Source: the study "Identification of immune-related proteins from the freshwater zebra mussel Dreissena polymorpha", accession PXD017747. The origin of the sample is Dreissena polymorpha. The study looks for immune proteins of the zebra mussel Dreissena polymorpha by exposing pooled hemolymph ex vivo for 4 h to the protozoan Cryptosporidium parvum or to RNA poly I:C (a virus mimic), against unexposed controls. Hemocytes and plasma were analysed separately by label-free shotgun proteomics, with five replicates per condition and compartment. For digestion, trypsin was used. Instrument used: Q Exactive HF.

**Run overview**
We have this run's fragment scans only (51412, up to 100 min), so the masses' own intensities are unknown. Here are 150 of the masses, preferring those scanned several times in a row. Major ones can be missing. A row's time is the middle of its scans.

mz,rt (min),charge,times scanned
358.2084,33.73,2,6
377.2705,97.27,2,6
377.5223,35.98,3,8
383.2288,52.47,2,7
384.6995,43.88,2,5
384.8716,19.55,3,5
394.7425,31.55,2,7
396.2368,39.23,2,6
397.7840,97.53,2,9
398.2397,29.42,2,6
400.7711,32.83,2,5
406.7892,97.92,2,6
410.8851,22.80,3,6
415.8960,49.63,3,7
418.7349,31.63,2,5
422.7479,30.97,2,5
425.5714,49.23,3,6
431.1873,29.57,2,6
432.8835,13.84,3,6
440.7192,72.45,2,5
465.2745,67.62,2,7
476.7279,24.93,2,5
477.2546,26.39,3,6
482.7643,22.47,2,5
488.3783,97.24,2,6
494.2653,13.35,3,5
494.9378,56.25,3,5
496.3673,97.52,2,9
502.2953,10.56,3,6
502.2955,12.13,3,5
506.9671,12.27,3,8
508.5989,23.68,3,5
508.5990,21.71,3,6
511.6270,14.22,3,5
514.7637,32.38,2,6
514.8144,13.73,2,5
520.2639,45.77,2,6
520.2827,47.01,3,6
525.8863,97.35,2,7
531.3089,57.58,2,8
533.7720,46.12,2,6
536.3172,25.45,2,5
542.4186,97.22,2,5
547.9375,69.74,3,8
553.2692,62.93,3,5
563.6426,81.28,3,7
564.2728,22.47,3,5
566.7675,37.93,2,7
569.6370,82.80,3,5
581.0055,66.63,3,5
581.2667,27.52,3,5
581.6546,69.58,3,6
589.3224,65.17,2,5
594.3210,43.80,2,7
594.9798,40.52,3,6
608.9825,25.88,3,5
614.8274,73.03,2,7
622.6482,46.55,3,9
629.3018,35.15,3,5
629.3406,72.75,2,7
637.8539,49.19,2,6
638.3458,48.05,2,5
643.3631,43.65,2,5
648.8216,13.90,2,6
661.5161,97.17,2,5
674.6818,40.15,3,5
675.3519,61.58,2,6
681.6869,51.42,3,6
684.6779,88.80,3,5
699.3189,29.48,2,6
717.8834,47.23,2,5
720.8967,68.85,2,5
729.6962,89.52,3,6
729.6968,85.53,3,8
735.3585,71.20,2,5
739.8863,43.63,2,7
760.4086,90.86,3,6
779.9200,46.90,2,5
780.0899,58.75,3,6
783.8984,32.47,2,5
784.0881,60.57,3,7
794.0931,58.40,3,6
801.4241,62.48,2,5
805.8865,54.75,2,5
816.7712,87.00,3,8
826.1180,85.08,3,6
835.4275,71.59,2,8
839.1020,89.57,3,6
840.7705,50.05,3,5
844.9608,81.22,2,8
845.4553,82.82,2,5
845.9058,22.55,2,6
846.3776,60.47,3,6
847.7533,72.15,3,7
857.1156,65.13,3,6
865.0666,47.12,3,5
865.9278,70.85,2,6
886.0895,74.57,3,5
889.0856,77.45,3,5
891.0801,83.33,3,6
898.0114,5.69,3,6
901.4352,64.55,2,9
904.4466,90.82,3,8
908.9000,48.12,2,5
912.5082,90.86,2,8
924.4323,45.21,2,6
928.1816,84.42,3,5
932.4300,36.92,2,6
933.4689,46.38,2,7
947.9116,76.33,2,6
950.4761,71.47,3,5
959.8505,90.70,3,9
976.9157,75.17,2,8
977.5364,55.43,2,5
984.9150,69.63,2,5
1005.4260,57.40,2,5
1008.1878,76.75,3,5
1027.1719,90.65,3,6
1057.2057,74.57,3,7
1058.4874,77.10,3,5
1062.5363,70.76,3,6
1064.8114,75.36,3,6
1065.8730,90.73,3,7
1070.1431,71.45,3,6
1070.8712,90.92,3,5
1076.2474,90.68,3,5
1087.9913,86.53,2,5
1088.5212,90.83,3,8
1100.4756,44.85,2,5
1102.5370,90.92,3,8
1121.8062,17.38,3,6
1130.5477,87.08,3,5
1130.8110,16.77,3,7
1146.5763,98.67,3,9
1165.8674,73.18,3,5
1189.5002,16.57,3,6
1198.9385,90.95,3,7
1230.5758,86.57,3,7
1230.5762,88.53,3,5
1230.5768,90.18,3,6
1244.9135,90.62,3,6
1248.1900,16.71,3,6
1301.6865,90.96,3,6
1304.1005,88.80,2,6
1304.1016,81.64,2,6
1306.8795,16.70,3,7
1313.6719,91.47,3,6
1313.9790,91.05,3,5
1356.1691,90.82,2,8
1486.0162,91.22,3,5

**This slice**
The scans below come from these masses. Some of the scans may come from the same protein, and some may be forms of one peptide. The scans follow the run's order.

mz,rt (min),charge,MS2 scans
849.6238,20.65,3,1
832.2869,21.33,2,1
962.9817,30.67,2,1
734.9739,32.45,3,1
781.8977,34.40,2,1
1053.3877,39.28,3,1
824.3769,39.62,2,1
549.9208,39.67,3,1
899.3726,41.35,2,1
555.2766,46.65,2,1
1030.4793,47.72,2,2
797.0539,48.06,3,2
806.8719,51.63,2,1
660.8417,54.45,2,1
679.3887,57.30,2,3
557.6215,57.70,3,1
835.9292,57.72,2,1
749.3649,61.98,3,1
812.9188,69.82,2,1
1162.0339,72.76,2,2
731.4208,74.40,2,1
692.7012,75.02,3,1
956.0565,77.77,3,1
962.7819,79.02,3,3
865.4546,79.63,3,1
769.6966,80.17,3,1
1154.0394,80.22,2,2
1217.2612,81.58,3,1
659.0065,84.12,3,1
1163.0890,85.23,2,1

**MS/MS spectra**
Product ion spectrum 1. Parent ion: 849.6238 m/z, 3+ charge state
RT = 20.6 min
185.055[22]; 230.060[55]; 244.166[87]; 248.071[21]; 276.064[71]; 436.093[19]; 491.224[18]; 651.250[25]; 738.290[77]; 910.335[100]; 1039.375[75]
Ions assigned: y(2) = 244.166, y(4) = 491.224, y(5) = 651.250, y(6) = 738.290, y(8) = 910.335, y(9) = 1039.375, b(2) = 276.064, b(3) = 436.093, a(2) = 248.071
Leading candidate: C[Carbamidomethyl]DC[Carbamidomethyl]GTC[Carbamidomethyl]KC[Carbamidomethyl]DEGYEGDSC[Carbamidomethyl]SC[Carbamidomethyl]PK picked at isotope +2
How sure: very likely, 90%
Source protein: Integrin beta (DPMN_036861, A0A9D4MDC5)

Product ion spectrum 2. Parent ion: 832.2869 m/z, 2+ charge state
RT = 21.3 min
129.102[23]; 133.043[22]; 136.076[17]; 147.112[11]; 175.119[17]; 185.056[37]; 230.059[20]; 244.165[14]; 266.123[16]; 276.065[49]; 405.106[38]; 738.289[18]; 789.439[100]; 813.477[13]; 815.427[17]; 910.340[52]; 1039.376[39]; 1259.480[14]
Ions assigned: y(1) = 147.112, y(2) = 244.165, y(6) = 738.289, y(8) = 910.340, y(9) = 1039.376, b(2) = 276.065, b(3) = 405.106, y(1)-H2O = 129.102, a(1) = 133.043, imm. Y = 136.076
Leading candidate: C[Carbamidomethyl]DEGYEGDSC[Carbamidomethyl]SC[Carbamidomethyl]PK
How sure: near certain, 99%
Source protein: Integrin beta (DPMN_036861, A0A9D4MDC5)

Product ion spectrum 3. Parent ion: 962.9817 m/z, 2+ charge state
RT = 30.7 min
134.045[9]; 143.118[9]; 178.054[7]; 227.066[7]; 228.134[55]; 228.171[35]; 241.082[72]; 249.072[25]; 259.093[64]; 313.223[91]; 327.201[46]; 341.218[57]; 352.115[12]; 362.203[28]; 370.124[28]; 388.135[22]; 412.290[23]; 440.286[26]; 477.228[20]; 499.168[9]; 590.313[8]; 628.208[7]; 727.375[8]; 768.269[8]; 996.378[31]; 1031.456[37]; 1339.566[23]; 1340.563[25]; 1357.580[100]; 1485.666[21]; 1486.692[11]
Ions assigned: y(4) = 362.203, y(5) = 477.228, y(6) = 590.313, y(7) = 727.375, y(10) = 1031.456, y(13) = 1357.580, y(14) = 1485.666, b(3) = 228.134, b(4) = 341.218, b(5) = 440.286, y(13)-H2O = 1339.566, y(13)-NH3 = 1340.563, a(2) = 143.118, a(4) = 313.223, a(5) = 412.290, int(VK) = 228.171, int(GGIV) = 327.201
Leading candidate: LGGIVKPNDGSC[Carbamidomethyl]HLDGTGK
How sure: near certain, 99%
Source protein: Integrin beta (DPMN_036861, A0A9D4MDC5)

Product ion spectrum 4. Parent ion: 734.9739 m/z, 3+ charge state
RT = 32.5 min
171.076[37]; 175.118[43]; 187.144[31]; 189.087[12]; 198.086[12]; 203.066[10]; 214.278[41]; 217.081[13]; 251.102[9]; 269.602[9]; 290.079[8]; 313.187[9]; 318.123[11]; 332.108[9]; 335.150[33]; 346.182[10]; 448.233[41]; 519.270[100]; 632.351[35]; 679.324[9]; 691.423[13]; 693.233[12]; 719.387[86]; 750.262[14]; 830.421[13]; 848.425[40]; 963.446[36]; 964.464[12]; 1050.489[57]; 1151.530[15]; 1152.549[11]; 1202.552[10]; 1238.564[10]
Ions assigned: y(1) = 175.118, y(2) = 335.150, y(3) = 448.233, y(4) = 519.270, y(5) = 632.351, y(6) = 719.387, y(7) = 848.425, y(8) = 963.446, y(9) = 1050.489, y(10) = 1151.530, y(11) = 1238.564, b(5) = 693.233, b(6) = 750.262, y(2)-NH3 = 318.123, y(7)-H2O = 830.421, int(ST-H2O) = 171.076, int(ST) = 189.087, int(SD) = 203.066, int(ES) = 217.081, int(C[Carbamidomethyl]E) = 290.079, int(SDE) = 332.108
Leading candidate: KC[Carbamidomethyl]EC[Carbamidomethyl]DGSQSTSDESIALC[Carbamidomethyl]R
How sure: near certain, 99%
Source protein: Integrin beta (DPMN_036861, A0A9D4MDC5)

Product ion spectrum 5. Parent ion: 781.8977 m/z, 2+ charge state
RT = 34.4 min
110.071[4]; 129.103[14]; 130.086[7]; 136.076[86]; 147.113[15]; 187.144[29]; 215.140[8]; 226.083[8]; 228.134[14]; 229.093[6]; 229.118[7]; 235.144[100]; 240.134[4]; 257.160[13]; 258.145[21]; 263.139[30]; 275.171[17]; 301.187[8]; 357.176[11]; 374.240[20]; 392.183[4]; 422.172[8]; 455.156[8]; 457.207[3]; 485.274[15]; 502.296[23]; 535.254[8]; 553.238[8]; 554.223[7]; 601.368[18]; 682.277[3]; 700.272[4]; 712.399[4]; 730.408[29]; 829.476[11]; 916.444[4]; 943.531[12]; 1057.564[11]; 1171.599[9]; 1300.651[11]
Ions assigned: y(1) = 147.113, y(2) = 275.171, y(3) = 374.240, y(4) = 502.296, y(5) = 601.368, y(6) = 730.408, y(7) = 829.476, y(8) = 943.531, y(9) = 1057.564, y(10) = 1171.599, y(11) = 1300.651, b(2) = 263.139, b(3) = 392.183, y(1)-H2O = 129.103, y(1)-NH3 = 130.086, y(2)-H2O = 257.160, y(2)-NH3 = 258.145, y(4)-NH3 = 485.274, y(6)-H2O = 712.399, a(2) = 235.144, int(VQ) = 228.134, int(NN) = 229.093, int(VE) = 229.118, int(EVQ) = 357.176, int(VENN) = 457.207, imm. Y = 136.076
Leading candidate: YVENNNVEVQVQK
How sure: near certain, 99%
Source protein: Integrin beta (DPMN_036861, A0A9D4MDC5)

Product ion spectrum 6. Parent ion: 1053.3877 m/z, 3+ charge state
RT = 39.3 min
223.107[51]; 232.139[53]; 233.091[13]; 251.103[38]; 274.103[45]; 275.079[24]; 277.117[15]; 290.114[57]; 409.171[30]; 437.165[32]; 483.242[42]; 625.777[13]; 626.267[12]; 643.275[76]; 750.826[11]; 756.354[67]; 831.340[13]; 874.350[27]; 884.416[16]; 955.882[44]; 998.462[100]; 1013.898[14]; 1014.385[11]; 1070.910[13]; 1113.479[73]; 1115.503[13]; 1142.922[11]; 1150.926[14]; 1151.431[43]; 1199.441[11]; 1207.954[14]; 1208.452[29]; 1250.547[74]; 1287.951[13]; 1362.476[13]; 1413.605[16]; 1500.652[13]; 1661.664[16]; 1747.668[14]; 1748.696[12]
Ions assigned: y(2) = 232.139, y(5) = 483.242, y(6) = 643.275, y(7) = 756.354, y(8) = 884.416, y(9) = 998.462, y(10) = 1113.479, y(11) = 1250.547, y(11)++ = 625.777, y(12) = 1413.605, y(13) = 1500.652, y(13)++ = 750.826, y(15) = 1747.668, y(15)++ = 874.350, y(16)++ = 955.882, y(18)++ = 1070.910, y(19)++ = 1150.926, y(20)++ = 1207.954, y(21)++ = 1287.951, b(2) = 251.103, b(4) = 437.165, y(20)-NH3++ = 1199.441, b(2)-H2O = 233.091, b(3)-H2O = 290.114, a(2) = 223.107, a(4) = 409.171, int(SGE) = 274.103, int(C[Carbamidomethyl]N) = 275.079, int(EF) = 277.117, y(20)++ M+1 = 1208.452
Leading candidate: YSGEFC[Carbamidomethyl]NC[Carbamidomethyl]DDYSC[Carbamidomethyl]SYHDNQLC[Carbamidomethyl]GGHGR
How sure: near certain, 99%
Source protein: Integrin beta (DPMN_036861, A0A9D4MDC5)

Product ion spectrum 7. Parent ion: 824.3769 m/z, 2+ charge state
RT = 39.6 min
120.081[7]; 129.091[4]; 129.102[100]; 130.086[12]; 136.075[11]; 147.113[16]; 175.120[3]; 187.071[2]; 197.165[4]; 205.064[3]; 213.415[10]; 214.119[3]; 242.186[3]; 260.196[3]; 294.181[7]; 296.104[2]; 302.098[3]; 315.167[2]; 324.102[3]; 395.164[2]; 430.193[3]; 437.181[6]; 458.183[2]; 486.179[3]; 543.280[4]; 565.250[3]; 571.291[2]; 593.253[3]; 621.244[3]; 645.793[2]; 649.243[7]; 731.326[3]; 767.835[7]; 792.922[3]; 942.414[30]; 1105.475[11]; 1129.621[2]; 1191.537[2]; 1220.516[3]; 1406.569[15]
Ions assigned: y(1) = 147.113, y(2) = 294.181, y(4) = 571.291, y(5) = 731.326, y(7) = 942.414, y(8) = 1105.475, y(9) = 1220.516, y(11) = 1406.569, y(12)++ = 767.835, b(2) = 242.186, b(5) = 543.280, y(1)-H2O = 129.102, y(1)-NH3 = 130.086, int(GE) = 187.071, int(GED) = 302.098, int(KGE) = 315.167, int(KGED) = 430.193, int(PNC[Carbamidomethyl]N) = 486.179, int(PNC[Carbamidomethyl]NY) = 649.243, imm. F = 120.081, imm. Y = 136.075
Leading candidate: IKGEDYPNC[Carbamidomethyl]NYFK
How sure: near certain, 99%
Source protein: Uncharacterized protein (DPMN_060103, A0A9D4HFJ8)

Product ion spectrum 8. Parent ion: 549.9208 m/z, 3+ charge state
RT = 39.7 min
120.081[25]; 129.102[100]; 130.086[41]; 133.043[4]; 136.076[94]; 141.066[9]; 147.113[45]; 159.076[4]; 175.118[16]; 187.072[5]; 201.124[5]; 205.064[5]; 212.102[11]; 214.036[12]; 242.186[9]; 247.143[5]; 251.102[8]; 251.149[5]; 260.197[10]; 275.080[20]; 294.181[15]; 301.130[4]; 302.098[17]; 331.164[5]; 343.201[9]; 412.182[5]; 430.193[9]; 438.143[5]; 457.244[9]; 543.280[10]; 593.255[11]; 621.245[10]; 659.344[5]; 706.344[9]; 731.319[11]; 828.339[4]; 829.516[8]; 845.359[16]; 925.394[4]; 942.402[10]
The same neutral mass as scan 7, in a different charge state and at about the same time. Recurring here: scan 7's b(2), b(5), y(1), y(2) and y(5).
Ions assigned: y(1) = 147.113, y(2) = 294.181, y(3) = 457.244, y(5) = 731.319, y(6) = 845.359, b(2) = 242.186, b(5) = 543.280, b(6) = 706.344, y(1)-H2O = 129.102, y(1)-NH3 = 130.086, y(6)-NH3 = 828.339, y(7)-NH3 = 925.394, int(GE-CO) = 159.076, int(GE) = 187.072, int(PN) = 212.102, int(NC[Carbamidomethyl]) = 275.080, int(GED) = 302.098, int(KGED) = 430.193, int(C[Carbamidomethyl]NY) = 438.143, imm. F = 120.081, imm. C(cam) = 133.043, imm. Y = 136.076
Leading candidate: IKGEDYPNC[Carbamidomethyl]NYFK
How sure: near certain, 99%
Source protein: Uncharacterized protein (DPMN_060103, A0A9D4HFJ8)

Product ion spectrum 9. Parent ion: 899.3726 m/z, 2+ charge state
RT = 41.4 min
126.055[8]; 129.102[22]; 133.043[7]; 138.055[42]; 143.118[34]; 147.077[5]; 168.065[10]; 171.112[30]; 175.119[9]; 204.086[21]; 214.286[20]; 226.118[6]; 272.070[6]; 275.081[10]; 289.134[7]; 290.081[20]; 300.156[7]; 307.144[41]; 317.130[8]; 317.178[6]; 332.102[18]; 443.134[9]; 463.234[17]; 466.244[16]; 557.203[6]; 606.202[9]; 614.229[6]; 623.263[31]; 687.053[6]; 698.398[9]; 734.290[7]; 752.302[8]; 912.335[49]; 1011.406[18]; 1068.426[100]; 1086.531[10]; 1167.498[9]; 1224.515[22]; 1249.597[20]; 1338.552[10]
Ions assigned: y(2) = 307.144, y(4) = 463.234, y(5) = 623.263, y(6) = 752.302, y(7) = 912.335, y(8) = 1011.406, y(9) = 1068.426, y(10) = 1167.498, y(11) = 1224.515, y(12) = 1338.552, b(2) = 171.112, b(3) = 300.156, y(1)-H2O = 129.102, y(2)-H2O = 289.134, y(6)-H2O = 734.290, b(5)-NH3 = 557.203, b(6)-NH3 = 614.229, a(2) = 143.118, int(EC[Carbamidomethyl]-H2O) = 272.070, int(C[Carbamidomethyl]N) = 275.081, int(EC[Carbamidomethyl]) = 290.081, int(GVC[Carbamidomethyl]) = 317.130, int(C[Carbamidomethyl]NG) = 332.102, imm. C(cam) = 133.043
Leading candidate: GLEC[Carbamidomethyl]NGVGVC[Carbamidomethyl]EC[Carbamidomethyl]GVC[Carbamidomethyl]K
How sure: near certain, 99%
Source protein: Integrin beta (DPMN_036861, A0A9D4MDC5)

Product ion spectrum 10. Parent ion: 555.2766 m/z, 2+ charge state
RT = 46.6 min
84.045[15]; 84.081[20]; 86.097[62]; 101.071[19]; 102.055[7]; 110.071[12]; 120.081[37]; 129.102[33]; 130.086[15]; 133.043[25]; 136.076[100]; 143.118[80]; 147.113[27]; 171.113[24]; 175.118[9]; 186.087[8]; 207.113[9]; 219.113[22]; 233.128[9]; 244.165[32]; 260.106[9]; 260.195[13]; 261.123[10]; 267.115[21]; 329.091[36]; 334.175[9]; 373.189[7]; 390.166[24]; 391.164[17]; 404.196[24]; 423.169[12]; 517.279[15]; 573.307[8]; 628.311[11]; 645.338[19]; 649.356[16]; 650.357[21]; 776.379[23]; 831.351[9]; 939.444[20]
Ions assigned: y(1) = 147.113, y(2) = 244.165, y(3) = 404.196, y(4) = 517.279, y(5) = 645.338, y(6) = 776.379, y(7) = 939.444, b(2) = 171.113, b(3) = 334.175, y(1)-H2O = 129.102, y(1)-NH3 = 130.086, y(5)-NH3 = 628.311, a(2) = 143.118, int(MQ) = 260.106, int(MQL) = 373.189, int(YMQ) = 423.169, imm. Q-NH3 = 84.045, imm. K-NH3 = 84.081, imm. L/I = 86.097, imm. Q = 101.071, imm. C(cam) = 133.043, imm. Y = 136.076
Leading candidate: AVYMQLC[Carbamidomethyl]PK
How sure: near certain, 99%
Source protein: Uncharacterized protein (DPMN_060103, A0A9D4HFJ8)

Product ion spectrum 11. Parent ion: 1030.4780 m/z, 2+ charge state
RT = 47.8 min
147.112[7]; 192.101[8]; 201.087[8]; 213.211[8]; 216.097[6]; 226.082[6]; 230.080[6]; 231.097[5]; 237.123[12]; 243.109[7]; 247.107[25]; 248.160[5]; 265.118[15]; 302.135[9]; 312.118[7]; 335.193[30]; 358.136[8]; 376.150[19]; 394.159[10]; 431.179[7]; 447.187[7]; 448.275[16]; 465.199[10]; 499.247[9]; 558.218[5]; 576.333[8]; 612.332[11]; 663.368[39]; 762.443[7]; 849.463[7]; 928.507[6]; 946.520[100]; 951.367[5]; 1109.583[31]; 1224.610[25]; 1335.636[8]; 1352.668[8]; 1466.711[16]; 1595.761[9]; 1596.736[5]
Ions assigned: y(1) = 147.112, y(2) = 248.160, y(3) = 335.193, y(4) = 448.275, y(5) = 576.333, y(6) = 663.368, y(7) = 762.443, y(8) = 849.463, y(9) = 946.520, y(10) = 1109.583, y(11) = 1224.610, y(12) = 1352.668, y(13) = 1466.711, y(14) = 1595.761, b(2) = 265.118, b(3) = 394.159, b(4) = 465.199, b(8) = 951.367, y(9)-H2O = 928.507, y(12)-NH3 = 1335.636, b(2)-H2O = 247.107, b(3)-H2O = 376.150, b(4)-H2O = 447.187, a(2) = 237.123, int(EA) = 201.087, int(SQ) = 216.097, int(TE) = 231.097, int(NQ) = 243.109, int(TEA) = 302.135, int(NQD) = 358.136, int(TEAE) = 431.179, int(PSVSQ) = 499.247, int(PSVSQI) = 612.332
Leading candidate: YTEAENQDYPSVSQISTK
How sure: near certain, 99%
Source protein: Integrin beta (DPMN_036861, A0A9D4MDC5)

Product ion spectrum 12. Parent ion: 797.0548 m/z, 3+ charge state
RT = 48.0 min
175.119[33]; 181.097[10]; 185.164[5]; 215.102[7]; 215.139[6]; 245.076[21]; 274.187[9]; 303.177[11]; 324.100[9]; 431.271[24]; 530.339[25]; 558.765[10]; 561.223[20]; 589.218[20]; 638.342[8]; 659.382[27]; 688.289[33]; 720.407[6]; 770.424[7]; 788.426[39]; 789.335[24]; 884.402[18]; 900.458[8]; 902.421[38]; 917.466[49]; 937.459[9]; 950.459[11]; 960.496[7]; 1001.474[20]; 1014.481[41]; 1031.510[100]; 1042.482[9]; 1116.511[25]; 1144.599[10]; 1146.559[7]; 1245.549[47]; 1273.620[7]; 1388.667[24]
Ions assigned: y(1) = 175.119, y(2) = 303.177, y(3) = 431.271, y(4) = 530.339, y(5) = 659.382, y(6) = 788.426, y(7) = 917.466, y(8) = 1031.510, y(9) = 1144.599, y(10) = 1273.620, y(11) = 1388.667, b(2) = 324.100, b(4) = 589.218, b(5) = 688.289, b(6) = 789.335, b(7) = 902.421, b(8) = 1001.474, b(9) = 1116.511, b(9)++ = 558.765, b(10) = 1245.549, y(6)-H2O = 770.424, y(8)-NH3 = 1014.481, y(16)-H2O++ = 960.496, b(7)-H2O = 884.402, a(4) = 561.223, int(VD) = 215.102, int(TL) = 215.139, int(DE) = 245.076
Leading candidate: YC[Carbamidomethyl]QHVTLVDEINEEEVKQR
How sure: near certain, 99%
Source protein: Integrin beta (DPMN_036861, A0A9D4MDC5)

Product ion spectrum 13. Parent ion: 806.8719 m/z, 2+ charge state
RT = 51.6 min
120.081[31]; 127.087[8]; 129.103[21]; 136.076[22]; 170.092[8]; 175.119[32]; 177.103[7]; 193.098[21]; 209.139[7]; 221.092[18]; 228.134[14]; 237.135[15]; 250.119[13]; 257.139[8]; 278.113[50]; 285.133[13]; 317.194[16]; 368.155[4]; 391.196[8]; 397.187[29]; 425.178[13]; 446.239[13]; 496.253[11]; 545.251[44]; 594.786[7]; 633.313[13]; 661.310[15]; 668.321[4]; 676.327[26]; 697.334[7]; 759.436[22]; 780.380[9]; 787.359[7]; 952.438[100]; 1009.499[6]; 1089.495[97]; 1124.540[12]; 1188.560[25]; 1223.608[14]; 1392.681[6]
Ions assigned: y(1) = 175.119, y(3) = 317.194, y(4) = 446.239, y(6) = 676.327, y(8) = 952.438, y(9) = 1089.495, y(9)++ = 545.251, y(10) = 1188.560, y(10)++ = 594.786, y(11)++ = 668.321, b(2) = 221.092, b(3) = 278.113, b(4) = 425.178, b(6) = 661.310, y(7)-H2O = 787.359, a(2) = 193.098, a(3) = 250.119, a(4) = 397.187, a(6) = 633.313, int(VH-CO) = 209.139, int(VH) = 237.135, int(HF-CO) = 257.139, int(HF) = 285.133, imm. F = 120.081, imm. Y = 136.076
Leading candidate: GYGFVHFETEEAAR
How sure: near certain, 99%
Source protein: RRM domain-containing protein (DPMN_187709, A0A9D4DSM0)

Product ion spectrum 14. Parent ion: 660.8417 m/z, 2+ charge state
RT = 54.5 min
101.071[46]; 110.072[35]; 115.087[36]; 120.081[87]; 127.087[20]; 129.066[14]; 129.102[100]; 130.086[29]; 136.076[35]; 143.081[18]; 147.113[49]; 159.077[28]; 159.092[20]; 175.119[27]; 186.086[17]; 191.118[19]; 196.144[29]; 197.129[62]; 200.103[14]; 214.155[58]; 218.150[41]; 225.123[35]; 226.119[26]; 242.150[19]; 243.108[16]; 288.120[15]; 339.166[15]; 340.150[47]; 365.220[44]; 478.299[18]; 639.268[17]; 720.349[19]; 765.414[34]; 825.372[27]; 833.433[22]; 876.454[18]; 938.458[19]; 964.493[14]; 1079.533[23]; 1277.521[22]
Ions assigned: y(1) = 147.113, y(2) = 218.150, y(3) = 365.220, y(4) = 478.299, y(7) = 765.414, y(10) = 1079.533, b(2) = 242.150, y(1)-H2O = 129.102, y(1)-NH3 = 130.086, y(8)-NH3 = 876.454, b(2)-NH3 = 225.123, b(3)-H2O = 339.166, b(3)-NH3 = 340.150, b(8)-H2O = 825.372, b(9)-H2O = 938.458, a(1) = 101.071, a(2) = 214.155, int(SA) = 159.077, int(AQ) = 200.103, int(SAE) = 288.120, imm. F = 120.081
Leading candidate: QLDAQSAEIFAK
How sure: near certain, 99%
Source protein: non-specific serine/threonine protein kinase (DPMN_117546, A0A9D4QVS6)

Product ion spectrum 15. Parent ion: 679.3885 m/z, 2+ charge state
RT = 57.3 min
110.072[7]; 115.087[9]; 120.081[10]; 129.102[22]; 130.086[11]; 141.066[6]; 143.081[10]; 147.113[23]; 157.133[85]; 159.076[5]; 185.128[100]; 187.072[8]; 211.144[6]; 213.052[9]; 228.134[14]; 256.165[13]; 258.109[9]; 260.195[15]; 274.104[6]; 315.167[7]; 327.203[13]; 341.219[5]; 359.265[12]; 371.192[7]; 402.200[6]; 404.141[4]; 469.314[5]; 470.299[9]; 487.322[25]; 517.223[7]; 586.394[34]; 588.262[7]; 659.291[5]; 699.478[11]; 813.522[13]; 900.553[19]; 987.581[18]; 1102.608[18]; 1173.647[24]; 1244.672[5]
Ions assigned: y(1) = 147.113, y(2) = 260.195, y(3) = 359.265, y(4) = 487.322, y(5) = 586.394, y(6) = 699.478, y(7) = 813.522, y(8) = 900.553, y(9) = 987.581, y(10) = 1102.608, y(11) = 1173.647, y(12) = 1244.672, b(2) = 185.128, b(3) = 256.165, b(4) = 371.192, b(7) = 659.291, y(1)-H2O = 129.102, y(1)-NH3 = 130.086, y(4)-H2O = 469.314, y(4)-NH3 = 470.299, a(2) = 157.133, int(AA-CO) = 115.087, int(AA) = 143.081, int(AD-CO) = 159.076, int(AD) = 187.072, int(NI) = 228.134, int(AAD) = 258.109, int(ADS) = 274.104, int(SNI) = 315.167, int(NIV) = 327.203, int(IVQ) = 341.219, int(SSNI) = 402.200, int(DSSN) = 404.141
Leading candidate: LAADSSNIVQVIK
How sure: near certain, 99%
Source protein: Integrin beta (DPMN_036861, A0A9D4MDC5)

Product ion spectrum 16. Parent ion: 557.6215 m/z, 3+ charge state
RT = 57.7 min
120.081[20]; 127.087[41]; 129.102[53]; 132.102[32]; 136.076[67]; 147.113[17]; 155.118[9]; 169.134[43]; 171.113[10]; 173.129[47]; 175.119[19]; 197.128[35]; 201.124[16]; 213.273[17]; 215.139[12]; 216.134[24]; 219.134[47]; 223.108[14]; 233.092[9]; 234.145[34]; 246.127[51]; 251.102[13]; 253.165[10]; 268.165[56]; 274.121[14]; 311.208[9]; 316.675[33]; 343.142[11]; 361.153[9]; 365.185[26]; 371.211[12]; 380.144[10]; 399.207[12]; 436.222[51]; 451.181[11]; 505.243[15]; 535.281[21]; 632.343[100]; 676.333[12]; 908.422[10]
Ions assigned: y(1) = 147.113, y(2) = 234.145, y(3) = 365.185, y(4) = 436.222, y(6) = 632.343, y(6)++ = 316.675, b(2) = 216.134, b(6) = 676.333, y(1)-H2O = 129.102, b(3)-H2O = 311.208, b(8)-H2O = 908.422, int(PVA) = 268.165, int(PVAM) = 399.207, imm. Y = 136.076
Leading candidate: SKLESMYSIPVAMSK
How sure: near certain, 99%
Source protein: Uncharacterized protein (DPMN_060103, A0A9D4HFJ8)

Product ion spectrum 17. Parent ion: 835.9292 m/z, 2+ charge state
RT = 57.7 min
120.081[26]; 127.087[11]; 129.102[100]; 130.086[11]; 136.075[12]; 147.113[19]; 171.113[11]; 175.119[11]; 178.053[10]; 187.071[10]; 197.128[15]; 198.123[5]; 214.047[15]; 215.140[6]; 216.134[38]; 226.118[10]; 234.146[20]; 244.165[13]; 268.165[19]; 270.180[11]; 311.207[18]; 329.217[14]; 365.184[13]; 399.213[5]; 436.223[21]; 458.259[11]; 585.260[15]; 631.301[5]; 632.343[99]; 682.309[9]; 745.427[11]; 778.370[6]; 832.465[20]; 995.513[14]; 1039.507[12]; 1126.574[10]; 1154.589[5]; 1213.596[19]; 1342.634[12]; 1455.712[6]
The same neutral mass as scan 16, at another charge and at about the same time. The peaks in common include scan 16's b(2), y(1), y(2), y(3), y(4) and y(6).
Ions assigned: y(1) = 147.113, y(2) = 234.146, y(3) = 365.184, y(4) = 436.223, y(6) = 632.343, y(7) = 745.427, y(8) = 832.465, y(9) = 995.513, y(10) = 1126.574, y(11) = 1213.596, y(12) = 1342.634, y(13) = 1455.712, b(2) = 216.134, b(3) = 329.217, b(4) = 458.259, b(9) = 1039.507, y(1)-H2O = 129.102, y(1)-NH3 = 130.086, b(2)-H2O = 198.123, b(3)-H2O = 311.207, int(VA) = 171.113, int(PV) = 197.128, int(PVA) = 268.165, imm. Y = 136.075
Leading candidate: SKLESMYSIPVAMSK
How sure: near certain, 99%
Source protein: Uncharacterized protein (DPMN_060103, A0A9D4HFJ8)

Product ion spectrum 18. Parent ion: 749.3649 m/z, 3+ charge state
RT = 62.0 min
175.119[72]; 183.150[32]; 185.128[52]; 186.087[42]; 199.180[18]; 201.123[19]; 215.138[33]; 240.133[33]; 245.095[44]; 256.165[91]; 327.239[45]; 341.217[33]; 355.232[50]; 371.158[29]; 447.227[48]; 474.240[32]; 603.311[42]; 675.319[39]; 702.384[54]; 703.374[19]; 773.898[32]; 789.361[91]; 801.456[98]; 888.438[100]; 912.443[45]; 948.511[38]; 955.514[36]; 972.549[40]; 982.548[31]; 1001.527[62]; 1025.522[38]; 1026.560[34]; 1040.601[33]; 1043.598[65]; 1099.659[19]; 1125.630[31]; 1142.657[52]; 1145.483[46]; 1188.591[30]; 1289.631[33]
Ions assigned: y(1) = 175.119, y(7) = 912.443, y(8) = 1025.522, y(9) = 1188.591, y(10) = 1289.631, y(13)++ = 773.898
Leading candidate: AAANGSDLGSLTYLKEYETSR
How sure: very likely, 90%
Source protein: Ubiquinone biosynthesis monooxygenase COQ6, mitochondrial (DPMN_095415, A0A9D4L7U5)

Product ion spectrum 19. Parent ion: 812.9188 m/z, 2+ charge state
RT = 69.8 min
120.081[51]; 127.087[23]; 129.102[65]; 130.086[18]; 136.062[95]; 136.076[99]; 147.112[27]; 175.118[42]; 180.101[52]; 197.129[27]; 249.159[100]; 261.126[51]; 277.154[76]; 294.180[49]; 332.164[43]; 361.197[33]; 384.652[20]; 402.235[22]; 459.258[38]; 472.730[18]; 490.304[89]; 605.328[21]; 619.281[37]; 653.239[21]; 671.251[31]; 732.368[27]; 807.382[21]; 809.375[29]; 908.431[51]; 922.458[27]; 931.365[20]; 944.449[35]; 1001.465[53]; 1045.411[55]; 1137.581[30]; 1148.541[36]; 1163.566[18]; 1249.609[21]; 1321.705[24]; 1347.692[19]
Ions assigned: y(1) = 147.112, y(2) = 294.180, y(4) = 490.304, y(5) = 605.328, y(7) = 807.382, y(8) = 908.431, y(11) = 1249.609, b(2) = 277.154, y(1)-H2O = 129.102, y(1)-NH3 = 130.086, a(2) = 249.159, imm. F = 120.081, imm. Y = 136.076
Leading candidate: YLVNNLTSDDPVFK
How sure: near certain, 99%
Source protein: non-specific serine/threonine protein kinase (DPMN_117546, A0A9D4QVS6)
Likely also present: EMHGESPYNIMFGPDIC[Carbamidomethyl]GPGTK, charge 3, m/z 813.03; its peaks: y(4) = 402.235, y(5) = 459.258, y(6) = 619.281, y(7) = 732.368, b(8) = 931.365, y(9) = 944.449, y(10) = 1001.465, y(11) = 1148.541

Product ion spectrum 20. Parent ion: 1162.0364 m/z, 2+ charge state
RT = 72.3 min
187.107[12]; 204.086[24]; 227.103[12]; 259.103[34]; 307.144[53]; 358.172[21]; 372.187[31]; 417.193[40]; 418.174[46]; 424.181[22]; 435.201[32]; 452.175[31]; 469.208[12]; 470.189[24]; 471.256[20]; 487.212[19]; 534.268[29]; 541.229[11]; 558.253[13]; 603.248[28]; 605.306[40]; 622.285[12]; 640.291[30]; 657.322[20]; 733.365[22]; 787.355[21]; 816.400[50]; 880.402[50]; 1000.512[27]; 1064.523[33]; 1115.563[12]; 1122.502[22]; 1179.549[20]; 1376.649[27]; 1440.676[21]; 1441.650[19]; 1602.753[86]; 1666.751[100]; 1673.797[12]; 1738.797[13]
Ions assigned: y(2) = 307.144, y(3) = 435.201, y(4) = 534.268, y(5) = 605.306, y(6) = 733.365, y(7) = 880.402, y(9) = 1064.523, y(10) = 1179.549, y(13) = 1440.676, y(15) = 1666.751, b(2) = 187.107, b(4) = 358.172, b(5) = 471.256, b(7) = 657.322, y(3)-H2O = 417.193, y(3)-NH3 = 418.174, y(7)-CH4SO = 816.400, y(15)-CH4SO = 1602.753, y(16)-CH4SO = 1673.797, b(7)-NH3 = 640.291, int(PE) = 227.103, int(SGN) = 259.103, int(SGNL) = 372.187
Leading candidate: VSGNLDAPEGGFDAIM[Oxidation]QAVQC[Carbamidomethyl]K
How sure: near certain, 99%
Source protein: Integrin beta (DPMN_036861, A0A9D4MDC5)

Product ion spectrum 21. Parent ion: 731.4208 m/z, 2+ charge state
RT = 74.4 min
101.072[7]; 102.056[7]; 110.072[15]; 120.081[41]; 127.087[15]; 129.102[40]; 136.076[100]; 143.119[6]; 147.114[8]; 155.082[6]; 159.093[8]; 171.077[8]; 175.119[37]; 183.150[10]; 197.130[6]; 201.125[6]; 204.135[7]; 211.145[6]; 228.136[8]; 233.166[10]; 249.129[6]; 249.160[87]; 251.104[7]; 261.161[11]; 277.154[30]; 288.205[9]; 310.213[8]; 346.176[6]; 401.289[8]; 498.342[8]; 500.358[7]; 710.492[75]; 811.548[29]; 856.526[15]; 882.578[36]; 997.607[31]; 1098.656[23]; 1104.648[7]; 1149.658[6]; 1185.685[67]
Ions assigned: y(1) = 175.119, y(2) = 288.205, y(3) = 401.289, y(4) = 500.358, y(6) = 710.492, y(7) = 811.548, y(8) = 882.578, y(9) = 997.607, y(10) = 1098.656, y(11) = 1185.685, b(2) = 277.154, b(3)-H2O = 346.176, a(2) = 249.160, int(PI-CO) = 183.150, int(PI) = 211.145, int(YS) = 251.104, int(PIV) = 310.213, imm. Y = 136.076
Leading candidate: LYSTDATPIVLLR
How sure: near certain, 99%
Source protein: Ubiquinone biosynthesis monooxygenase COQ6, mitochondrial (DPMN_095415, A0A9D4L7U5)

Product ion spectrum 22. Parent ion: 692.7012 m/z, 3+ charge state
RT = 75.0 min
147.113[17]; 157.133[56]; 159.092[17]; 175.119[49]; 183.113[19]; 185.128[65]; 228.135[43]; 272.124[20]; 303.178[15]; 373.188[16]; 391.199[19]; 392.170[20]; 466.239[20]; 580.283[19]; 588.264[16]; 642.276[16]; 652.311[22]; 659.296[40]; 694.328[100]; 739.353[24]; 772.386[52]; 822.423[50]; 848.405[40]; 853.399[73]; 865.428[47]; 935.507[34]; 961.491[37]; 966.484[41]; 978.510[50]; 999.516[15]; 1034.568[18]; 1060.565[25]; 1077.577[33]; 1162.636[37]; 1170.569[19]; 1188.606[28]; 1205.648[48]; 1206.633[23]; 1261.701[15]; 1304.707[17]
Relative to scan 15, this peptide measures about 718.32 Da heavier. The peaks in common include scan 15's b(2) and b(7). Shifted by that mass: that scan's y(1) to 865.428 (y(6) here), y(2) to 978.510 (y(7) here), y(3) to 1077.577 (y(8) here), y(4) to 1205.648 (y(9) here), y(5) to 1304.707 (y(10) here).
Ions assigned: y(1) = 175.119, y(2) = 303.178, y(3) = 466.239, y(4) = 580.283, y(5) = 694.328, y(6) = 865.428, y(7) = 978.510, y(8) = 1077.577, y(9) = 1205.648, y(10) = 1304.707, b(2) = 185.128, b(7) = 659.296, b(8) = 772.386, b(10) = 999.516, y(6)-NH3 = 848.405, y(7)-NH3 = 961.491, y(8)-NH3 = 1060.565, y(9)-NH3 = 1188.606, b(7)-NH3 = 642.276, a(2) = 157.133, int(NI) = 228.135
Leading candidate: LAADSSNIVQVIK[Carbamyl]NNYQR
How sure: very likely, 90%
Source protein: Integrin beta (DPMN_036861, A0A9D4MDC5)

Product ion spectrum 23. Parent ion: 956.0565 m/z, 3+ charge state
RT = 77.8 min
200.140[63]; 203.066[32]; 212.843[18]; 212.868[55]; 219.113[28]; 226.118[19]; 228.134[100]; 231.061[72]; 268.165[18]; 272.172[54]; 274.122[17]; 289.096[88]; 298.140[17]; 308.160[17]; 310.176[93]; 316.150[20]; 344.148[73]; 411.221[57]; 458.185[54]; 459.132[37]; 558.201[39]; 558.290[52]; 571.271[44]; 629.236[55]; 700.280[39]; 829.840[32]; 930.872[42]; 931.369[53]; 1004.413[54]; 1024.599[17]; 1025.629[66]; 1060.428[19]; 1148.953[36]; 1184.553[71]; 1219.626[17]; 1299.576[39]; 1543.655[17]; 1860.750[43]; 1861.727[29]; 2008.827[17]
Ions assigned: y(2) = 310.176, y(3) = 411.221, y(4) = 558.290, y(8) = 1184.553, y(9) = 1299.576, y(11) = 1543.655, y(12)++ = 829.840, y(14) = 1860.750, y(14)++ = 930.872, y(15)++ = 1004.413, b(2) = 231.061, b(3) = 344.148, b(4) = 458.185, b(5) = 571.271, a(2) = 203.066, a(3) = 316.150, int(LN-CO) = 200.140, int(LN) = 228.134, int(LC[Carbamidomethyl]) = 274.122, int(C[Carbamidomethyl]Q) = 289.096, y(14)++ M+1 = 931.369
Leading candidate: DDLNLC[Carbamidomethyl]QFSDDEDDC[Carbamidomethyl]RYFFTYK
How sure: near certain, 99%
Source protein: Integrin beta (DPMN_036861, A0A9D4MDC5)

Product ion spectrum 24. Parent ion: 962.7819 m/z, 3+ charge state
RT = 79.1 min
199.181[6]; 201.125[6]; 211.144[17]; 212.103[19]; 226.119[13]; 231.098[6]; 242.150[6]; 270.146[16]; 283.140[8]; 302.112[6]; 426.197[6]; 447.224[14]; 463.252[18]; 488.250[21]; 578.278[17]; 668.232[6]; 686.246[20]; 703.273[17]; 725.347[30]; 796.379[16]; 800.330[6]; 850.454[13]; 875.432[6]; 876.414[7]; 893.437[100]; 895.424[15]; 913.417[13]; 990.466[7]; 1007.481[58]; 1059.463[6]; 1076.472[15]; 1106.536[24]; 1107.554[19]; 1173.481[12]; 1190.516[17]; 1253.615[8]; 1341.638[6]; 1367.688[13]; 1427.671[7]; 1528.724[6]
Ions assigned: y(4) = 463.252, y(5) = 578.278, y(6) = 725.347, y(7) = 796.379, y(8) = 893.437, y(8)++ = 447.224, y(9) = 1007.481, y(10) = 1106.536, y(11) = 1253.615, y(13) = 1427.671, y(14) = 1528.724, b(2) = 302.112, b(6) = 703.273, b(7) = 800.330, b(8) = 913.417, b(9) = 1076.472, b(10) = 1190.516, y(8)-H2O = 875.432, y(8)-NH3 = 876.414, y(9)-NH3 = 990.466, y(25)-H2O++ = 1341.638, b(6)-NH3 = 686.246, b(10)-NH3 = 1173.481, int(PL) = 211.144, int(NP) = 212.103, int(TE) = 231.098, int(PAT) = 270.146, int(NPA) = 283.140, int(NPLY) = 488.250
Leading candidate: WDTEGNPLYNPATSSFVNPAFDNTTK
How sure: near certain, 99%
Source protein: Integrin beta (DPMN_036861, A0A9D4MDC5)

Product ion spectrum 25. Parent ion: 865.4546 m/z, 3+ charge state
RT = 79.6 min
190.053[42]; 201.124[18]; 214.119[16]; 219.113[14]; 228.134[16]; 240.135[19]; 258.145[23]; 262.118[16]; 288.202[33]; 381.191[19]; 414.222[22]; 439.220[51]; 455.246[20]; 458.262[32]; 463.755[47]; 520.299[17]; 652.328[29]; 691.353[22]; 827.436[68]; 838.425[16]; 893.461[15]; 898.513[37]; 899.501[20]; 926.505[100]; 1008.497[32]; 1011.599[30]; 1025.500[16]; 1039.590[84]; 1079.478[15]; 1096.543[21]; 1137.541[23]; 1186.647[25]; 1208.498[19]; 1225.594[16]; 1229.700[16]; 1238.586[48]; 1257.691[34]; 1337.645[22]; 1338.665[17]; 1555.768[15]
Ions assigned: y(3) = 439.220, y(5) = 652.328, y(8) = 1008.497, y(9) = 1137.541, y(10) = 1238.586, y(11) = 1337.645, y(13) = 1555.768, b(7) = 827.436, b(7)++ = 414.222, b(8) = 926.505, b(8)++ = 463.755, b(9) = 1039.590, b(9)++ = 520.299, b(10) = 1186.647, b(11) = 1257.691, y(2)-H2O = 258.145, b(8)-NH3++ = 455.246, a(8) = 898.513, a(9) = 1011.599, a(11) = 1229.700, int(SI) = 201.124, int(NV) = 214.119, int(FA) = 219.113, int(IN) = 228.134
Leading candidate: IRENSINVIFAVTEDQLNVYEK
How sure: near certain, 99%
Source protein: Integrin beta (DPMN_036861, A0A9D4MDC5)

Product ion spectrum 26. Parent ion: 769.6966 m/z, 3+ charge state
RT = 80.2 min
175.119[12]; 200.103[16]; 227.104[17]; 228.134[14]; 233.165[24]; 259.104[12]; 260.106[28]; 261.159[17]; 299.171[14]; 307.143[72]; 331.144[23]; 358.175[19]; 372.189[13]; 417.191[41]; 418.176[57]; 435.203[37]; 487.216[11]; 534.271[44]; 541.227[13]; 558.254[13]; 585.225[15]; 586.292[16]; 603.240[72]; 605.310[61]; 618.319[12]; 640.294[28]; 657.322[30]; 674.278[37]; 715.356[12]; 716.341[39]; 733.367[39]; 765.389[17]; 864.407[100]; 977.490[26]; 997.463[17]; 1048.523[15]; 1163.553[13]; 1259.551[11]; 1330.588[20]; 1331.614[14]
Compared with scan 20, the neutral mass is about 15.99 Da lighter. Shared peaks include scan 20's b(4), b(7), y(2), y(3), y(4), y(5) and y(6). Moved by the same mass: scan 20's y(7) to 864.407, y(9) to 1048.523, y(10) to 1163.553.
Ions assigned: y(2) = 307.143, y(3) = 435.203, y(4) = 534.271, y(5) = 605.310, y(6) = 733.367, y(7) = 864.407, y(8) = 977.490, y(9) = 1048.523, y(10) = 1163.553, b(4) = 358.175, b(6) = 586.292, b(7) = 657.322, b(11) = 997.463, b(13) = 1259.551, b(14) = 1330.588, y(3)-H2O = 417.191, y(3)-NH3 = 418.176, y(6)-NH3 = 716.341, b(7)-NH3 = 640.294, int(QA) = 200.103, int(PE) = 227.104, int(NL) = 228.134, int(SGN) = 259.104, int(MQ) = 260.106, int(QAV) = 299.171, int(MQA) = 331.144, int(SGNL) = 372.189, int(PEGGFD) = 603.240
Leading candidate: VSGNLDAPEGGFDAIMQAVQC[Carbamidomethyl]K
How sure: near certain, 99%
Source protein: Integrin beta (DPMN_036861, A0A9D4MDC5)

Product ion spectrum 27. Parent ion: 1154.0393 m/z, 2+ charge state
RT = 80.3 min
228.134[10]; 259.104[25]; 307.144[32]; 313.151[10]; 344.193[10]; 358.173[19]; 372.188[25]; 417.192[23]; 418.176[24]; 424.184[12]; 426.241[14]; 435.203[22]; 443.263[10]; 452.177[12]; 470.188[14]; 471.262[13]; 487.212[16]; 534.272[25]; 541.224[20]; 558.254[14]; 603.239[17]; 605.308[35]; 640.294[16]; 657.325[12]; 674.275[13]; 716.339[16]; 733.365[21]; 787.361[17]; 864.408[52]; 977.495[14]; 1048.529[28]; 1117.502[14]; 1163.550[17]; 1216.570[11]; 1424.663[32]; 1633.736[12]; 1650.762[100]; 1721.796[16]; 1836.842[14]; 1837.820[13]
Same neutral mass as scan 26, at another charge and at about the same time. Shared peaks include that scan's y(3), y(4), y(5), y(6), y(7), y(8), y(9) and y(10).
Ions assigned: y(2) = 307.144, y(3) = 435.203, y(4) = 534.272, y(5) = 605.308, y(6) = 733.365, y(7) = 864.408, y(8) = 977.495, y(9) = 1048.529, y(10) = 1163.550, y(13) = 1424.663, y(15) = 1650.762, y(16) = 1721.796, y(17) = 1836.842, b(4) = 358.173, b(5) = 471.262, b(7) = 657.325, y(3)-H2O = 417.192, y(3)-NH3 = 418.176, y(6)-NH3 = 716.339, y(15)-NH3 = 1633.736, b(7)-NH3 = 640.294, a(5) = 443.263, int(NL) = 228.134, int(SGN) = 259.104, int(SGNL) = 372.188, int(PEGGFD) = 603.239
Leading candidate: VSGNLDAPEGGFDAIMQAVQC[Carbamidomethyl]K
How sure: near certain, 99%
Source protein: Integrin beta (DPMN_036861, A0A9D4MDC5)

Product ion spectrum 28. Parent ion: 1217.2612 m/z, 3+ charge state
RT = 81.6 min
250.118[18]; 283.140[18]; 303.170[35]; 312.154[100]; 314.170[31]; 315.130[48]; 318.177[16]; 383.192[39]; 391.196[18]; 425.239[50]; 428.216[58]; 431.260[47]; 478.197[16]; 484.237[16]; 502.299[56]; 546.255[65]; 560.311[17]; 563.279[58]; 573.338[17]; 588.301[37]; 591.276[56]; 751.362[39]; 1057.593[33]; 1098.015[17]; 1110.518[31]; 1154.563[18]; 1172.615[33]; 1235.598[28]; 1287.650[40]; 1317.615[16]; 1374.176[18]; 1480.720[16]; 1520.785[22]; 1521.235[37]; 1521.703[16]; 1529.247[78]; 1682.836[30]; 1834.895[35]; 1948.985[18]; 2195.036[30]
Ions assigned: y(3) = 318.177, y(4) = 431.260, y(5) = 502.299, y(6) = 573.338, y(10) = 1057.593, y(11) = 1172.615, y(12) = 1287.650, y(17) = 1834.895, y(22)++ = 1235.598, y(26)++ = 1480.720, y(27)++ = 1529.247, b(3) = 314.170, b(4) = 428.216, b(5) = 591.276, a(5) = 563.279, int(PVD) = 312.154, int(AEN) = 315.130, int(PVDL) = 425.239, int(PVDLY) = 588.301, int(PVDLYY) = 751.362
Leading candidate: LAENYPVDLYYLMDLSNSMKDDKENLAALGNK picked at isotope +2
How sure: very likely, 85%
Could also be: none of these, long shot, 15%
Source protein: Integrin beta (DPMN_036861, A0A9D4MDC5)

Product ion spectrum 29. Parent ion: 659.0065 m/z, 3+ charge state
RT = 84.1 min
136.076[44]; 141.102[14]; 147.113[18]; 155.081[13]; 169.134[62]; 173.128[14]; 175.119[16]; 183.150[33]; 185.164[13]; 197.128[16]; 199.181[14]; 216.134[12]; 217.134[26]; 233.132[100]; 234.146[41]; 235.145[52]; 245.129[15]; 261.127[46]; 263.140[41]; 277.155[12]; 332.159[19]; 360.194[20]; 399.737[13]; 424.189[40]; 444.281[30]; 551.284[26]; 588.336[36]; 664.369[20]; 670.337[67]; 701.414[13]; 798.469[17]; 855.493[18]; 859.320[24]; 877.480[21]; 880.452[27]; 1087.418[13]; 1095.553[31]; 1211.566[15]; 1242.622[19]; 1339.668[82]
Ions assigned: none made
Leading candidate: no peptide assigned

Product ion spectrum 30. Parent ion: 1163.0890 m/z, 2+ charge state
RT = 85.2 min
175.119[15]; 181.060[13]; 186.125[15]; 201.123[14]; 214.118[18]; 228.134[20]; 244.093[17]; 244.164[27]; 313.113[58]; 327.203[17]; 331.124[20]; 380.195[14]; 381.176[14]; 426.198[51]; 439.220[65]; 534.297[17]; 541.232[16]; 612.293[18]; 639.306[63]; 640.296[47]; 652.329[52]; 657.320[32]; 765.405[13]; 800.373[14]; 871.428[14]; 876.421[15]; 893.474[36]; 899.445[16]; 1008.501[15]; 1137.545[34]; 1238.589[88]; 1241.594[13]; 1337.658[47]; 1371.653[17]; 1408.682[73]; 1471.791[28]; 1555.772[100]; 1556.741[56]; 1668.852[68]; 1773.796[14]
Against scan 25, this peptide measures about 269.18 Da lighter. The peaks in common include scan 25's y(3), y(5), y(8), y(9), y(10), y(11) and y(13). Moved by the same mass: that scan's b(8) to 657.320 (b(6) here).
Ions assigned: y(3) = 439.220, y(5) = 652.329, y(7) = 893.474, y(8) = 1008.501, y(9) = 1137.545, y(10) = 1238.589, y(11) = 1337.658, y(12) = 1408.682, y(13) = 1555.772, y(14) = 1668.852, b(2) = 244.093, b(3) = 331.124, b(6) = 657.320, b(3)-H2O = 313.113, b(4)-H2O = 426.198, b(5)-NH3 = 541.232, b(6)-H2O = 639.306, b(6)-NH3 = 640.296, int(NV-CO) = 186.125, int(SI) = 201.123, int(NV) = 214.118, int(IN) = 228.134, int(INV) = 327.203
Leading candidate: ENSINVIFAVTEDQLNVYEK
How sure: near certain, 99%
Source protein: Integrin beta (DPMN_036861, A0A9D4MDC5)

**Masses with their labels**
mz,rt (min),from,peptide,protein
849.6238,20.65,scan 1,C[Carbamidomethyl]DC[Carbamidomethyl]GTC[Carbamidomethyl]KC[Carbamidomethyl]DEGYEGDSC[Carbamidomethyl]SC[Carbamidomethyl]PK picked at isotope +2,Integrin beta (A0A9D4MDC5)
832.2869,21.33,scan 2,C[Carbamidomethyl]DEGYEGDSC[Carbamidomethyl]SC[Carbamidomethyl]PK,Integrin beta (A0A9D4MDC5)
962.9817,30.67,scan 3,LGGIVKPNDGSC[Carbamidomethyl]HLDGTGK,Integrin beta (A0A9D4MDC5)
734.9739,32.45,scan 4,KC[Carbamidomethyl]EC[Carbamidomethyl]DGSQSTSDESIALC[Carbamidomethyl]R,Integrin beta (A0A9D4MDC5)
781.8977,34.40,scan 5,YVENNNVEVQVQK,Integrin beta (A0A9D4MDC5)
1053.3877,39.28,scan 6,YSGEFC[Carbamidomethyl]NC[Carbamidomethyl]DDYSC[Carbamidomethyl]SYHDNQLC[Carbamidomethyl]GGHGR,Integrin beta (A0A9D4MDC5)
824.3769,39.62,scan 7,IKGEDYPNC[Carbamidomethyl]NYFK,Uncharacterized protein (A0A9D4HFJ8)
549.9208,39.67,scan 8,IKGEDYPNC[Carbamidomethyl]NYFK,Uncharacterized protein (A0A9D4HFJ8)
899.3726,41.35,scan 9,GLEC[Carbamidomethyl]NGVGVC[Carbamidomethyl]EC[Carbamidomethyl]GVC[Carbamidomethyl]K,Integrin beta (A0A9D4MDC5)
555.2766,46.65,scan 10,AVYMQLC[Carbamidomethyl]PK,Uncharacterized protein (A0A9D4HFJ8)
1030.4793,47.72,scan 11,YTEAENQDYPSVSQISTK,Integrin beta (A0A9D4MDC5)
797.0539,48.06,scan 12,YC[Carbamidomethyl]QHVTLVDEINEEEVKQR,Integrin beta (A0A9D4MDC5)
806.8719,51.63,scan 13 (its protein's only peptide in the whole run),GYGFVHFETEEAAR,RRM domain-containing protein (A0A9D4DSM0) (rests on one peptide)
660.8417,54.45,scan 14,QLDAQSAEIFAK,non-specific serine/threonine protein kinase (A0A9D4QVS6)
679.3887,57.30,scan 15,LAADSSNIVQVIK,Integrin beta (A0A9D4MDC5)
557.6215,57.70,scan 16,SKLESMYSIPVAMSK,Uncharacterized protein (A0A9D4HFJ8)
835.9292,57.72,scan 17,SKLESMYSIPVAMSK,Uncharacterized protein (A0A9D4HFJ8)
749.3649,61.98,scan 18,AAANGSDLGSLTYLKEYETSR,"Ubiquinone biosynthesis monooxygenase COQ6, mitochondrial (A0A9D4L7U5)"
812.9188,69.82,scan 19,YLVNNLTSDDPVFK,non-specific serine/threonine protein kinase (A0A9D4QVS6)
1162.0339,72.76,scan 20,VSGNLDAPEGGFDAIM[Oxidation]QAVQC[Carbamidomethyl]K,Integrin beta (A0A9D4MDC5)
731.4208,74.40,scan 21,LYSTDATPIVLLR,"Ubiquinone biosynthesis monooxygenase COQ6, mitochondrial (A0A9D4L7U5)"
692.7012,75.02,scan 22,LAADSSNIVQVIK[Carbamyl]NNYQR,Integrin beta (A0A9D4MDC5)
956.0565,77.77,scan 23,DDLNLC[Carbamidomethyl]QFSDDEDDC[Carbamidomethyl]RYFFTYK,Integrin beta (A0A9D4MDC5)
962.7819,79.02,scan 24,WDTEGNPLYNPATSSFVNPAFDNTTK,Integrin beta (A0A9D4MDC5)
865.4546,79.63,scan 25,IRENSINVIFAVTEDQLNVYEK,Integrin beta (A0A9D4MDC5)
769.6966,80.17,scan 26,VSGNLDAPEGGFDAIMQAVQC[Carbamidomethyl]K,Integrin beta (A0A9D4MDC5)
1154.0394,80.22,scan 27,VSGNLDAPEGGFDAIMQAVQC[Carbamidomethyl]K,Integrin beta (A0A9D4MDC5)
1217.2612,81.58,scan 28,LAENYPVDLYYLMDLSNSMKDDKENLAALGNK picked at isotope +2,Integrin beta (A0A9D4MDC5)
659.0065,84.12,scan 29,unassigned,-
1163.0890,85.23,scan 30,ENSINVIFAVTEDQLNVYEK,Integrin beta (A0A9D4MDC5)

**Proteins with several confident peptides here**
- Scans 1, 2, 3, 4, 5, 6, 9, 11, 12, 15, 20, 22, 23, 24, 25, 26, 27, 28 and 30: 17 peptides of Integrin beta (DPMN_036861, A0A9D4MDC5). These scans cover residues 5-36, 106-127, 156-214, 227-244, 367-385, 419-465, 475-490, 537-590 and 646-671 of its 680 residues.
- Scans 7, 8, 10, 16 and 17: 3 peptides of Uncharacterized protein (DPMN_060103, A0A9D4HFJ8). These scans cover residues 12-26 and 106-127 of its 148 residues.
- Scans 14 and 19: 2 peptides of non-specific serine/threonine protein kinase (DPMN_117546, A0A9D4QVS6). These scans cover residues 129-140 and 440-453 of its 931 residues.
- Scans 18 and 21: 2 peptides of Ubiquinone biosynthesis monooxygenase COQ6, mitochondrial (DPMN_095415, A0A9D4L7U5). These scans cover residues 397-417 and 434-446 of its 470 residues.